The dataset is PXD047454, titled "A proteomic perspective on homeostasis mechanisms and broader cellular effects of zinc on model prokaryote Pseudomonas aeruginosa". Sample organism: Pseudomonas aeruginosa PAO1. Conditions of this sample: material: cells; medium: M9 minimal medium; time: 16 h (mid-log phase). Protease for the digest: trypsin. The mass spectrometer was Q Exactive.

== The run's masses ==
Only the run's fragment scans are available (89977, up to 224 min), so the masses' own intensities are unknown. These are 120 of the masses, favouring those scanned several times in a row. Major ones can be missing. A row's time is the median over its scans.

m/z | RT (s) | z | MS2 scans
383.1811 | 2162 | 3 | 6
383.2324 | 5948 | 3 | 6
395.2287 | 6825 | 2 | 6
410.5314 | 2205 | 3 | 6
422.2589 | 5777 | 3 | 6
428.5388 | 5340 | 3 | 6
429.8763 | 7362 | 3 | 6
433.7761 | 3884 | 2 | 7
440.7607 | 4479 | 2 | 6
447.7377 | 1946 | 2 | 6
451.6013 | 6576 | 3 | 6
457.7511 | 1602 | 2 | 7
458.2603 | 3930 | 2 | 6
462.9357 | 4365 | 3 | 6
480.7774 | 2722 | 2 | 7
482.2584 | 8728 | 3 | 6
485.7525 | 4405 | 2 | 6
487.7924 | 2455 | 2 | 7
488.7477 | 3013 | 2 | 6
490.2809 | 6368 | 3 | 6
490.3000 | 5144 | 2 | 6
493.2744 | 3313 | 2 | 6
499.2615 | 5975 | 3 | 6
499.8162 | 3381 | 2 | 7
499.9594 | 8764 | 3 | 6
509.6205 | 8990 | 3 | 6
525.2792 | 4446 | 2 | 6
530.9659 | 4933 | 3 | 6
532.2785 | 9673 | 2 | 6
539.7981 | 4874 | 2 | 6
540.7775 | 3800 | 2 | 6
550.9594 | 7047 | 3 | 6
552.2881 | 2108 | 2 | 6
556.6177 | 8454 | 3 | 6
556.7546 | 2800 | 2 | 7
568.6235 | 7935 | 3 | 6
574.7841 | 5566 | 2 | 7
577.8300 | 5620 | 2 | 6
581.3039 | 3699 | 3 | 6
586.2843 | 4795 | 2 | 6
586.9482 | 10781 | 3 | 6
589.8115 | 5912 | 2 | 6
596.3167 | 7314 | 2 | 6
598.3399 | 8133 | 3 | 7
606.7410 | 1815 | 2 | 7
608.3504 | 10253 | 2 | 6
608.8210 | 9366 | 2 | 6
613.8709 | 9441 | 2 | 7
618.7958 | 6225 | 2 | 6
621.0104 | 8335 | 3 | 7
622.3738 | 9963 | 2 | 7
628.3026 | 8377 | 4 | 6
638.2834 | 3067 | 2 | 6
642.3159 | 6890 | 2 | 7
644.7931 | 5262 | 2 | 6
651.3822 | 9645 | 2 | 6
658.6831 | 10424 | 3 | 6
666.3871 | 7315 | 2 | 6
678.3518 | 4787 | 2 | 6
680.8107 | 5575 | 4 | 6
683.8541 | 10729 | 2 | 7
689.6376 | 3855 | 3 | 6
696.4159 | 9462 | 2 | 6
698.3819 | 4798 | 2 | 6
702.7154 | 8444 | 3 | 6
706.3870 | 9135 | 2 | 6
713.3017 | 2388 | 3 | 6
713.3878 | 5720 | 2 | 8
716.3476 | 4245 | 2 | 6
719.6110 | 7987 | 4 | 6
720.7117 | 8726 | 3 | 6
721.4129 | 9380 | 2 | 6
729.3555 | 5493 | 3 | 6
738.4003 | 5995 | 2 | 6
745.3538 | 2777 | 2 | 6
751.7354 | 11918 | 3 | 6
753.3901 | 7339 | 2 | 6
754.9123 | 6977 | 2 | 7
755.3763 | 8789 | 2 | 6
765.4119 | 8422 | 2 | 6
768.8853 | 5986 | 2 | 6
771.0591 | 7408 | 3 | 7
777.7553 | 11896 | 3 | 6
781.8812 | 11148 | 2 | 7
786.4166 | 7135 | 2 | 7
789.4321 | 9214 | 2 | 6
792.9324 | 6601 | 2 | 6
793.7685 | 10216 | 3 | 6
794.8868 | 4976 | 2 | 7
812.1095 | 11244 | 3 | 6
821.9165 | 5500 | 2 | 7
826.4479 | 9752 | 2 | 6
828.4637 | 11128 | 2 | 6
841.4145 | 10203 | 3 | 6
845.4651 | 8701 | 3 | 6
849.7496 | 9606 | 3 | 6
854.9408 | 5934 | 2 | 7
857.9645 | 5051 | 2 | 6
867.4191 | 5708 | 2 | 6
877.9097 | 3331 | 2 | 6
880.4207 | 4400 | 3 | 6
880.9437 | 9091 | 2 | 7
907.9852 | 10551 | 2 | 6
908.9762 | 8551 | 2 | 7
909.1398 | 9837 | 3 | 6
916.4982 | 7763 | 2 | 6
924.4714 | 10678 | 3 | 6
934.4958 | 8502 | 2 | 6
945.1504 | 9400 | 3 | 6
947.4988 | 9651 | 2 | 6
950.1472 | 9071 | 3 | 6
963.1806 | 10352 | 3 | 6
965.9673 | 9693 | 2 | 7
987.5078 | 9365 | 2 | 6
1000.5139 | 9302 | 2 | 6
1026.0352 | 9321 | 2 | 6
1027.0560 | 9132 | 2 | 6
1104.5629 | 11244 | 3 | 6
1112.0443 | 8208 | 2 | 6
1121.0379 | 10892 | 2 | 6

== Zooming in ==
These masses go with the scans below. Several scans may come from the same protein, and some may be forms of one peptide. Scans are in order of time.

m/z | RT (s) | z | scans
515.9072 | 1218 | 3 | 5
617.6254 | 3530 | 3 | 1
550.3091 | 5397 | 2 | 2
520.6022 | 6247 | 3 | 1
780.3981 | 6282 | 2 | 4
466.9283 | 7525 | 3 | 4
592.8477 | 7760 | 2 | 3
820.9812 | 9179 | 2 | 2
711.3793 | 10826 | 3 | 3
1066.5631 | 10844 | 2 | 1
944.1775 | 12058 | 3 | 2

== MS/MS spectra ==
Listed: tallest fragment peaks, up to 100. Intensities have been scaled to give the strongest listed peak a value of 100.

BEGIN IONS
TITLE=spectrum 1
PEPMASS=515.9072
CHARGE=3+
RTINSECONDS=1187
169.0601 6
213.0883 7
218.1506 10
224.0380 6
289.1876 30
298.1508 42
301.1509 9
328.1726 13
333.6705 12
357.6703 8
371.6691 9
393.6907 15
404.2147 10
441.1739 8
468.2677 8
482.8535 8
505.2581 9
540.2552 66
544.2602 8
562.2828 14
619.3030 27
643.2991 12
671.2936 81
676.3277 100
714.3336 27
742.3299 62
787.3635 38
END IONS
Likeliest peptide: GGGRPDMAQGGGTDAAK [high, 99%]
Source protein: Alanine--tRNA ligase (alaS, Q9I553)
Explained peaks: 676.3277 is y(8) | 671.2936 is b(7) | 540.2552 is b(6) | 742.3299 is b(8) | 787.3635 is y(9)-NH3 | 289.1876 is y(3) | 619.3030 is y(7) | 714.3336 is a(8) | 393.6907 is y(9)-H2O^2 | 562.2828 is y(6) | 328.1726 is b(4) | 643.2991 is a(7) | 404.2147 is y(4) | 218.1506 is y(2) | 301.1509 is y(7)-H2O^2 | 371.6691 is b(8)^2 | 505.2581 is y(5) | 213.0883 is internal-PD

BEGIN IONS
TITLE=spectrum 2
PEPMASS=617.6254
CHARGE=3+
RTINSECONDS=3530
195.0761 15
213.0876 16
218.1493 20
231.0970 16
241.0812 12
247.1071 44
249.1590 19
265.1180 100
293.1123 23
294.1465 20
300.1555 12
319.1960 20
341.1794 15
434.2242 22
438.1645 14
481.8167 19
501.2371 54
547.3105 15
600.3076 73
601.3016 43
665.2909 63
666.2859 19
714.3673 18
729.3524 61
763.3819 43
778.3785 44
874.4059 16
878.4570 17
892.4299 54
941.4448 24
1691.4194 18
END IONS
Likeliest peptide: RNTEVETEETDIDTAK [high, 99%]
Source protein: Alanine--tRNA ligase (alaS, Q9I553)
Explained peaks: 600.3076 is b(5) | 729.3524 is b(6) | 501.2371 is b(4) | 892.4299 is y(8) | 763.3819 is y(7) | 434.2242 is y(4) | 319.1960 is y(3) | 218.1493 is y(2) | 231.0970 is internal-TE | 213.0876 is internal-TE-H2O | 874.4059 is y(8)-H2O | 547.3105 is y(5)

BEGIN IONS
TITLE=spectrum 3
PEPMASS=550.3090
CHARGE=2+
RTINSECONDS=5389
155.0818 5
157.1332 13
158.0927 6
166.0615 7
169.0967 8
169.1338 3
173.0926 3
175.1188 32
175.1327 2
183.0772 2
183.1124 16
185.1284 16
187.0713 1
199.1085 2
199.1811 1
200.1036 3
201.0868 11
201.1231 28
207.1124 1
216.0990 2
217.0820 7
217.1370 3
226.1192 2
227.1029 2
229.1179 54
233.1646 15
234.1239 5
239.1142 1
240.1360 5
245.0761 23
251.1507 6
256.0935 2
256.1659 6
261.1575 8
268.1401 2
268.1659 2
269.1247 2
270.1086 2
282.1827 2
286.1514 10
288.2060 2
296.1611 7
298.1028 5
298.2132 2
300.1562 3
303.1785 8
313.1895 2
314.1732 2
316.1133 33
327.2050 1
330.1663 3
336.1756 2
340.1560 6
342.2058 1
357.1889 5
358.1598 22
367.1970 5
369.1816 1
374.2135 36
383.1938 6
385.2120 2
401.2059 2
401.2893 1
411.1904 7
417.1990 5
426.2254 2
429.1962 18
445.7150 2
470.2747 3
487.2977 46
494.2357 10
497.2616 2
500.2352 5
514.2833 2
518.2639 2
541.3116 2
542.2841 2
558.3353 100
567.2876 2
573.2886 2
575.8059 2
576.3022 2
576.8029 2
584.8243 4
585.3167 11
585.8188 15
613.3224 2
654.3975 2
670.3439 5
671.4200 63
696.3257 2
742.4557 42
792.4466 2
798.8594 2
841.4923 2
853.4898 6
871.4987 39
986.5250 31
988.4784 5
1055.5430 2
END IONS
Likeliest peptide: LDEALALAQR [high, 99%]
Source protein: Alanine--tRNA ligase (alaS, Q9I553)
Explained peaks: 558.3353 is y(5) | 671.4200 is y(6) | 229.1179 is b(2) | 487.2977 is y(4) | 742.4557 is y(7) | 871.4987 is y(8) | 374.2135 is y(3) | 316.1133 is internal-DEA | 175.1188 is y(1) | 986.5250 is y(9) | 201.1231 is a(2) | 245.0761 is internal-DE | 358.1598 is b(3) | 429.1962 is b(4) | 185.1284 is internal-AL | 157.1332 is internal-AL-CO | 201.0868 is internal-EA | 286.1514 is y(2)-NH3 | 303.1785 is y(2) | 217.0820 is internal-DE-CO | 411.1904 is b(4)-H2O | 296.1611 is internal-EAL-H2O | 853.4898 is y(8)-H2O | 256.1659 is internal-ALA | 158.0927 is y(1)-NH3 | 357.1889 is y(3)-NH3 | 298.1028 is internal-DEA-H2O | 330.1663 is a(3) | 200.1036 is internal-AQ | 173.0926 is internal-EA-CO | 470.2747 is y(4)-NH3 | 613.3224 is b(6) | 314.1732 is internal-EAL | 542.2841 is b(5) | 298.2132 is internal-LAL | 514.2833 is a(5) | 401.2059 is a(4) | 654.3975 is y(6)-NH3 | 183.0772 is internal-EA-H2O | 313.1895 is internal-LAQ

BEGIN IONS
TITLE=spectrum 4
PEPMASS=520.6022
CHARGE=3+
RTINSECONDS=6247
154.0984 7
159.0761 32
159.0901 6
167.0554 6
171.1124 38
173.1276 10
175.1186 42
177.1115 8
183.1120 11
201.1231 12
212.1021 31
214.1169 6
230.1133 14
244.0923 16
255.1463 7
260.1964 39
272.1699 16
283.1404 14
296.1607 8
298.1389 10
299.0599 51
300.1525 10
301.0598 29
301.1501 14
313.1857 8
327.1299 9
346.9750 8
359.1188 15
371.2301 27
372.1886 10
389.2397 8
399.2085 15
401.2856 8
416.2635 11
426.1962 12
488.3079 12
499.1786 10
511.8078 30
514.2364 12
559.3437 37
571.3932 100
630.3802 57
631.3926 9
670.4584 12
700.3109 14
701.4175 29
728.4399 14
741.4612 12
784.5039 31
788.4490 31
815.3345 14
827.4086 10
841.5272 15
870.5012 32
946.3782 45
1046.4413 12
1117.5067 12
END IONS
Likeliest peptide: AASAAGDDLSAAAVEIK [high, 99%]
Source protein: Alanine--tRNA ligase (alaS, Q9I553)
Explained peaks: 630.3802 is y(6) | 260.1964 is y(2) | 559.3437 is y(5) | 788.4490 is y(8) | 212.1021 is b(3)-H2O | 701.4175 is y(7) | 371.2301 is y(3)-H2O | 244.0923 is internal-AGD | 359.1188 is internal-AGDD | 283.1404 is b(4)-H2O | 230.1133 is b(3) | 301.1501 is b(4) | 488.3079 is y(4) | 372.1886 is b(5) | 300.1525 is internal-AVE | 389.2397 is y(3) | 313.1857 is internal-AAAV | 214.1169 is internal-AAA
Probably mixed in: AGENVGILLR/2 at m/z 521.31, with 175.1186 is y(1) | 401.2856 is y(3) | 571.3932 is y(5) | 670.4584 is y(6) | 784.5039 is y(7)

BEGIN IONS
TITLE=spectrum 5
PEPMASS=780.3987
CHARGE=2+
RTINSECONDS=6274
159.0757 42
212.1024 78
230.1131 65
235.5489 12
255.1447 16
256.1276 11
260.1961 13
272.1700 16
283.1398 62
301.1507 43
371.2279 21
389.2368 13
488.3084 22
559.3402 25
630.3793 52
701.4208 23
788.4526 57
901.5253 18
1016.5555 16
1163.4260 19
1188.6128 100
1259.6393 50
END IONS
Same neutral mass as scan 4, in a different charge state and at about the same time. Recurring here: scan 4's b(4), y(2), y(3), y(4), y(5), y(6), y(7) and y(8).
Likeliest peptide: AASAAGDDLSAAAVEIK [high, 99%]
Source protein: Alanine--tRNA ligase (alaS, Q9I553)
Explained peaks: 1188.6128 is y(12) | 212.1024 is b(3)-H2O | 230.1131 is b(3) | 283.1398 is b(4)-H2O | 788.4526 is y(8) | 630.3793 is y(6) | 1259.6393 is y(13) | 301.1507 is b(4) | 159.0757 is internal-AS | 559.3402 is y(5) | 701.4208 is y(7) | 488.3084 is y(4) | 371.2279 is y(3)-H2O | 901.5253 is y(9) | 1016.5555 is y(10) | 260.1961 is y(2) | 389.2368 is y(3)

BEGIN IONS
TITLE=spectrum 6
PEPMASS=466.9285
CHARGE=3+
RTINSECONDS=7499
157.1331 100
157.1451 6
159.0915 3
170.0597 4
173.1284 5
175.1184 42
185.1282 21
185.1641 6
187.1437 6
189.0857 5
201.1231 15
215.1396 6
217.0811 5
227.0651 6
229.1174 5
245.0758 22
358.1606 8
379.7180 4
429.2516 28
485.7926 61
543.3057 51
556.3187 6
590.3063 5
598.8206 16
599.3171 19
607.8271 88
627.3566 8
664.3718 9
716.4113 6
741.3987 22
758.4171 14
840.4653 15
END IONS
Likeliest peptide: ALEDIVNAEIRR [high, 99%]
Source protein: Alanine--tRNA ligase (alaS, Q9I553)
Explained peaks: 157.1331 is a(2) | 607.8271 is y(10)^2 | 485.7926 is y(8)^2 | 543.3057 is y(9)^2 | 175.1184 is y(1) | 429.2516 is y(7)^2 | 245.0758 is internal-ED | 741.3987 is y(6)-NH3 | 185.1282 is b(2) | 599.3171 is y(10)-NH3^2 | 598.8206 is y(10)-H2O^2 | 201.1231 is internal-DI-CO | 840.4653 is y(7)-NH3 | 664.3718 is y(11)^2 | 627.3566 is y(5)-NH3 | 358.1606 is internal-LED | 227.0651 is internal-ED-H2O | 556.3187 is y(4)-NH3 | 229.1174 is internal-DI | 217.0811 is internal-ED-CO | 379.7180 is y(6)^2

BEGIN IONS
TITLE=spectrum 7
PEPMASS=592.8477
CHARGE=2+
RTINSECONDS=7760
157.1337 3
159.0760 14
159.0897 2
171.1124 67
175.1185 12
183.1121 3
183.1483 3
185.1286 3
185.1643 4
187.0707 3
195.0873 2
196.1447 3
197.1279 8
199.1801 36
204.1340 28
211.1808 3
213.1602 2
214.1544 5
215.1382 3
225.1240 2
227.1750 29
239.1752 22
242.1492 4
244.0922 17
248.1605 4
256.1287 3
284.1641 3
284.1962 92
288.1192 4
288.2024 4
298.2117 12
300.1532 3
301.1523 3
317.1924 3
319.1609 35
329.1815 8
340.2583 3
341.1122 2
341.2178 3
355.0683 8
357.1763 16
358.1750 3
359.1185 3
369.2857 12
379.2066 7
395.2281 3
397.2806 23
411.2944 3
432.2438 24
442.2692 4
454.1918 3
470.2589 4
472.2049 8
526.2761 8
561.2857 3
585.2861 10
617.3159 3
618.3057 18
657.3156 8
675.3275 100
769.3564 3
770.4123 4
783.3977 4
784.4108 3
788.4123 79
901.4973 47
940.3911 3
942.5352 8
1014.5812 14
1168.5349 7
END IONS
Likeliest peptide: AVILLGGELDGK [high, 99%]
Source protein: Alanine--tRNA ligase (alaS, Q9I553)
Explained peaks: 675.3275 is y(7) | 284.1962 is b(3) | 788.4123 is y(8) | 171.1124 is b(2) | 901.4973 is y(9) | 199.1801 is internal-IL-CO | 319.1609 is y(3) | 227.1750 is internal-IL | 204.1340 is y(2) | 432.2438 is y(4) | 397.2806 is b(4) | 618.3057 is y(6) | 244.0922 is internal-GGE | 357.1763 is internal-LGGE | 1014.5812 is y(10) | 159.0760 is internal-GE-CO | 369.2857 is a(4) | 657.3156 is y(7)-H2O | 185.1643 is internal-VI-CO | 187.0707 is internal-GE | 341.2178 is internal-LLGG | 561.2857 is y(5) | 340.2583 is internal-ILL | 301.1523 is y(3)-H2O | 300.1532 is internal-GEL | 213.1602 is internal-VI

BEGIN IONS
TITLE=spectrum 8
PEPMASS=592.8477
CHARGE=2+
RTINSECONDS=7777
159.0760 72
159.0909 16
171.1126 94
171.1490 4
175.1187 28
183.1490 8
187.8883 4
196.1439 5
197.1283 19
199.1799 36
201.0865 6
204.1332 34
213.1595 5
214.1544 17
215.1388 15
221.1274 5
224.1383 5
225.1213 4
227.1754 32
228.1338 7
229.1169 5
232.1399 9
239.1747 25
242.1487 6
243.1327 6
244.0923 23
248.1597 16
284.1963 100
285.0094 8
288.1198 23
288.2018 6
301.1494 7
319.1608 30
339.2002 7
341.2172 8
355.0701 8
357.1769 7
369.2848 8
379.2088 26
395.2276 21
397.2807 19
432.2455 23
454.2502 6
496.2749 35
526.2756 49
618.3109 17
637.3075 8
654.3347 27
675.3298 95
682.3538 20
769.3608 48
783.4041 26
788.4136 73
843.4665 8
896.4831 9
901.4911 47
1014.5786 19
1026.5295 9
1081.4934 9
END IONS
The same precursor as scan 7 and at about the same time. The peaks in common include that scan's y(2), y(3), y(4), y(6), y(7), y(8), y(9) and y(10).
Likeliest peptide: AVILLGGELDGK [high, 99%]
Source protein: Alanine--tRNA ligase (alaS, Q9I553)
Explained peaks: 284.1963 is b(3) | 675.3298 is y(7) | 171.1126 is b(2) | 788.4136 is y(8) | 901.4911 is y(9) | 199.1799 is internal-IL-CO | 204.1332 is y(2) | 227.1754 is internal-IL | 319.1608 is y(3) | 432.2455 is y(4) | 244.0923 is internal-GGE | 397.2807 is b(4) | 1014.5786 is y(10) | 618.3109 is y(6) | 215.1388 is internal-EL-CO | 341.2172 is internal-LLGG | 369.2848 is a(4) | 357.1769 is internal-LGGE | 301.1494 is y(3)-H2O | 228.1338 is internal-LGG | 243.1327 is internal-EL | 229.1169 is internal-LD | 213.1595 is internal-VI | 225.1213 is internal-EL-H2O
Probably mixed in: SAELTWTFTK/2 at m/z 592.30, with 159.0760 is b(2) | 248.1597 is y(2) | 288.1198 is b(3) | 395.2276 is y(3) | 496.2749 is y(4) | 682.3538 is y(5) | 783.4041 is y(6) | 896.4831 is y(7)

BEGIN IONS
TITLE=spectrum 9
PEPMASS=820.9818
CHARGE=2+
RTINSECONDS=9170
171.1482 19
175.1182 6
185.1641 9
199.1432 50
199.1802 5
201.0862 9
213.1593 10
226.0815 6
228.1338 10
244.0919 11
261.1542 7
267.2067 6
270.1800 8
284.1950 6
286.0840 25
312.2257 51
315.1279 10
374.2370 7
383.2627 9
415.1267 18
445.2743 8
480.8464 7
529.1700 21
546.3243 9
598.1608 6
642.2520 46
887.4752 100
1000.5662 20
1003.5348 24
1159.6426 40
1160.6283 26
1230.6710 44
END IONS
Likeliest peptide: VVLVAGVTQDLTGQLK [fairly high, 90%]
Source protein: Alanine--tRNA ligase (alaS, Q9I553)
Explained peaks: 312.2257 is b(3) | 199.1432 is b(2) | 1230.6710 is y(12) | 1159.6426 is y(11) | 1003.5348 is y(9) | 171.1482 is a(2) | 228.1338 is internal-VAG | 546.3243 is y(5) | 383.2627 is internal-VLVA | 445.2743 is y(4) | 284.1950 is internal-LVA

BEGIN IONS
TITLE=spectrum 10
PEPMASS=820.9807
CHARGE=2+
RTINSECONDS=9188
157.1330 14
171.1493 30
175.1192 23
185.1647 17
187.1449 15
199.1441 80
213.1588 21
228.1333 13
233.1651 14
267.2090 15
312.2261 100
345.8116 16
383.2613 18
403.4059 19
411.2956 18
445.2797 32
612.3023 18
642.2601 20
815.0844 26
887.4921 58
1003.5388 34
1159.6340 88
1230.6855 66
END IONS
The same precursor as scan 9 and at about the same time. The peaks in common include that scan's b(2), b(3), y(4), y(9), y(11) and y(12).
Likeliest peptide: VVLVAGVTQDLTGQLK [fairly high, 90%]
Source protein: Alanine--tRNA ligase (alaS, Q9I553)
Explained peaks: 312.2261 is b(3) | 1159.6340 is y(11) | 199.1441 is b(2) | 1230.6855 is y(12) | 1003.5388 is y(9) | 445.2797 is y(4) | 171.1493 is a(2) | 213.1588 is internal-VL | 411.2956 is b(4) | 185.1647 is internal-VL-CO | 228.1333 is internal-VAG

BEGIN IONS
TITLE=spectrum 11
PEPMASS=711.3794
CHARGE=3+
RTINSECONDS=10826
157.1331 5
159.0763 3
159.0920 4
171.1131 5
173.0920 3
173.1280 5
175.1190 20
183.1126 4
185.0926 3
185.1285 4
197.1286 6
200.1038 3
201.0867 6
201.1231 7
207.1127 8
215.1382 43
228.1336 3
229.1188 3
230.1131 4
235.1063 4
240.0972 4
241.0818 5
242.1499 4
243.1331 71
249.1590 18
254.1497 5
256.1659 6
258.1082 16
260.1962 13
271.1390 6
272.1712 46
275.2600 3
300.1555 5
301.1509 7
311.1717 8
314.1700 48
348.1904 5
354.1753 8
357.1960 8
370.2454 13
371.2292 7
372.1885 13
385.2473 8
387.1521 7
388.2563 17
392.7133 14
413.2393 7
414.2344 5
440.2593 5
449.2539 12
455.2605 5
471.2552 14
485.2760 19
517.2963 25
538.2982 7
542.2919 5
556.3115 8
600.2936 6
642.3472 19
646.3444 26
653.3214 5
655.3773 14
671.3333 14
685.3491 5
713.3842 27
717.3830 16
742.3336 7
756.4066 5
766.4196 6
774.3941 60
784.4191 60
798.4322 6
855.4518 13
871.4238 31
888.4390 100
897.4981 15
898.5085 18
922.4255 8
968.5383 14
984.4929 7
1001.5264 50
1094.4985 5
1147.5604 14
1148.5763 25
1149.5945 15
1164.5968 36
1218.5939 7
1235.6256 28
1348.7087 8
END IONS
Likeliest peptide: IEAVTGAAALAYLNGAEEQLK [high, 99%]
Source protein: Alanine--tRNA ligase (alaS, Q9I553)
Explained peaks: 888.4390 is y(8) | 243.1331 is b(2) | 784.4191 is b(9) | 774.3941 is y(7) | 1001.5264 is y(9) | 314.1700 is b(3) | 215.1382 is a(2) | 1164.5968 is y(10) | 871.4238 is y(8)-NH3 | 1235.6256 is y(11) | 713.3842 is b(8) | 646.3444 is y(5) | 517.2963 is y(4) | 642.3472 is b(7) | 388.2563 is y(3) | 717.3830 is y(6) | 258.1082 is internal-EQ | 897.4981 is b(10) | 968.5383 is b(11) | 1147.5604 is y(10)-NH3 | 260.1962 is y(2) | 370.2454 is y(3)-H2O | 207.1127 is internal-AY-CO | 385.2473 is a(4) | 1348.7087 is y(12) | 984.4929 is y(9)-NH3 | 413.2393 is b(4) | 301.1509 is internal-TGAA | 387.1521 is internal-EEQ | 1218.5939 is y(11)-NH3 | 201.1231 is internal-VT | 371.2292 is y(3)-NH3 | 201.0867 is internal-EA | 256.1659 is internal-AAL | 766.4196 is b(9)-H2O | 271.1390 is internal-GAAA | 157.1331 is internal-AL-CO | 171.1131 is internal-AV | 173.1280 is internal-VT-CO | 348.1904 is internal-LAY | 300.1555 is internal-EAV | 240.0972 is internal-EQ-H2O | 230.1131 is internal-TGA | 183.1126 is internal-VT-H2O | 235.1063 is internal-AY | 185.1285 is internal-AL | 242.1499 is internal-QL | 228.1336 is internal-LN | 159.0763 is internal-TG | 200.1038 is internal-GAA | 173.0920 is internal-EA-CO

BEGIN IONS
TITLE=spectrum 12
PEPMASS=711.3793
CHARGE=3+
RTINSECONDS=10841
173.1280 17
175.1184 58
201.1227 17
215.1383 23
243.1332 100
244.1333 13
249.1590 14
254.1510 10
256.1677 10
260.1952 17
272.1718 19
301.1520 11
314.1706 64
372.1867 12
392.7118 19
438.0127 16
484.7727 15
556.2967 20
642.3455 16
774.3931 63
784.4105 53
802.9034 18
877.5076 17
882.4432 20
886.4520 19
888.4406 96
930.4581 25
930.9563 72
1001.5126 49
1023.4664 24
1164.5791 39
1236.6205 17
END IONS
The same precursor as scan 11 and at about the same time. The peaks in common include that scan's b(3), b(7), b(9), y(2), y(7), y(8), y(9) and y(10).
Likeliest peptide: IEAVTGAAALAYLNGAEEQLK [fairly high, 90%]
Source protein: Alanine--tRNA ligase (alaS, Q9I553)
Explained peaks: 243.1332 is b(2) | 888.4406 is y(8) | 314.1706 is b(3) | 774.3931 is y(7) | 784.4105 is b(9) | 1001.5126 is y(9) | 1164.5791 is y(10) | 215.1383 is a(2) | 260.1952 is y(2) | 173.1280 is internal-VT-CO | 201.1227 is internal-VT | 642.3455 is b(7)

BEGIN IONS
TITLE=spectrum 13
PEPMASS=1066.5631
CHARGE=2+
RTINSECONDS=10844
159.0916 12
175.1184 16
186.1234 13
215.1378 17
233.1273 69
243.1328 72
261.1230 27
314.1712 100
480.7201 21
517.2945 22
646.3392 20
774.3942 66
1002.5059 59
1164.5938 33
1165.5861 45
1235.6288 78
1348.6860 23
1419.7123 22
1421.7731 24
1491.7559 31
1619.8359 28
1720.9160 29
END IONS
Same neutral mass as scan 12, at another charge and at about the same time. The peaks in common include scan 12's b(2), b(3), y(7) and y(10).
Likeliest peptide: IEAVTGAAALAYLNGAEEQLK [fairly high, 90%]
Source protein: Alanine--tRNA ligase (alaS, Q9I553)
Explained peaks: 314.1712 is b(3) | 1235.6288 is y(11) | 243.1328 is b(2) | 774.3942 is y(7) | 1164.5938 is y(10) | 1348.6860 is y(12) | 517.2945 is y(4) | 646.3392 is y(5) | 215.1378 is a(2)

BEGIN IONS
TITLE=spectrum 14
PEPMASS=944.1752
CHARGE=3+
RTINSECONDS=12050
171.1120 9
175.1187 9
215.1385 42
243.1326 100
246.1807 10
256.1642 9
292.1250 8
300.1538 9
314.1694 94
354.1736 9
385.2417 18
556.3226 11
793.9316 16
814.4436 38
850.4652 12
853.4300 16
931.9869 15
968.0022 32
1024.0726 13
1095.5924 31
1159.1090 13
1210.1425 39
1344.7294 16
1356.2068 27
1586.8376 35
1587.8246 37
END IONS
Relative to scan 11, this peptide measures about 698.39 Da heavier. The peaks in common include scan 11's b(2) and b(3). Moved by the same mass: that scan's y(5) to 1344.7294 (y(12) here), y(8) to 1586.8376 (y(15) here).
Likeliest peptide: IEAVTGAAALAYLNGAEEQLKEAASLVK [fairly high, 90%]
Source protein: Alanine--tRNA ligase (alaS, Q9I553)
Explained peaks: 243.1326 is b(2) | 314.1694 is b(3) | 215.1385 is a(2) | 1586.8376 is y(15) | 1344.7294 is y(12) | 793.9316 is y(15)^2 | 931.9869 is y(17)^2 | 1159.1090 is y(23)^2 | 1024.0726 is y(19)^2 | 850.4652 is y(16)^2 | 246.1807 is y(2) | 300.1538 is internal-EAV | 256.1642 is internal-AAL | 171.1120 is internal-AV

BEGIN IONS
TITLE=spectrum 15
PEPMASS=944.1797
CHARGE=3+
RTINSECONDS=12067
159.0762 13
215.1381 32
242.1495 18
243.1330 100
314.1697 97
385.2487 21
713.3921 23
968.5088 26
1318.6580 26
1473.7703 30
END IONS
Compared with scan 11, the neutral mass is about 698.40 Da heavier. Recurring here: that scan's b(2), b(3) and b(8).
Likeliest peptide: IEAVTGAAALAYLNGAEEQLKEAASLVK [low, 60%]; else anything else [low, 40%]
Source protein: Alanine--tRNA ligase (alaS, Q9I553), if the peptide is right
Explained peaks: 243.1330 is b(2) | 314.1697 is b(3) | 215.1381 is a(2) | 713.3921 is b(8) | 242.1495 is internal-QL | 159.0762 is internal-TG

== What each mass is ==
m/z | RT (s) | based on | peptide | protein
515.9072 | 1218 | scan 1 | GGGRPDMAQGGGTDAAK | alaS
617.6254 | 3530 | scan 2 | RNTEVETEETDIDTAK | alaS
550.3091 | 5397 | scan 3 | LDEALALAQR | alaS
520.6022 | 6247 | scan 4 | AASAAGDDLSAAAVEIK | alaS
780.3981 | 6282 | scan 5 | AASAAGDDLSAAAVEIK | alaS
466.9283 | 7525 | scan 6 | ALEDIVNAEIRR | alaS
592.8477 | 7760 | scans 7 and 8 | AVILLGGELDGK | alaS
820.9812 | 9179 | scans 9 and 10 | VVLVAGVTQDLTGQLK | alaS
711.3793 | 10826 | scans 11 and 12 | IEAVTGAAALAYLNGAEEQLK | alaS
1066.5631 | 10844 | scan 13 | IEAVTGAAALAYLNGAEEQLK | alaS
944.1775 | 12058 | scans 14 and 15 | IEAVTGAAALAYLNGAEEQLKEAASLVK | alaS

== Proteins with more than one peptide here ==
- Scans 1, 2, 3, 4, 5, 6, 7, 8, 9, 10, 11, 12, 13 and 14: 9 peptides of Alanine--tRNA ligase (alaS, Q9I553). These scans cover residues 609-635, 694-721, 752-768, 799-826 and 842-868 of its 874 residues. Scan 15 may belong here too.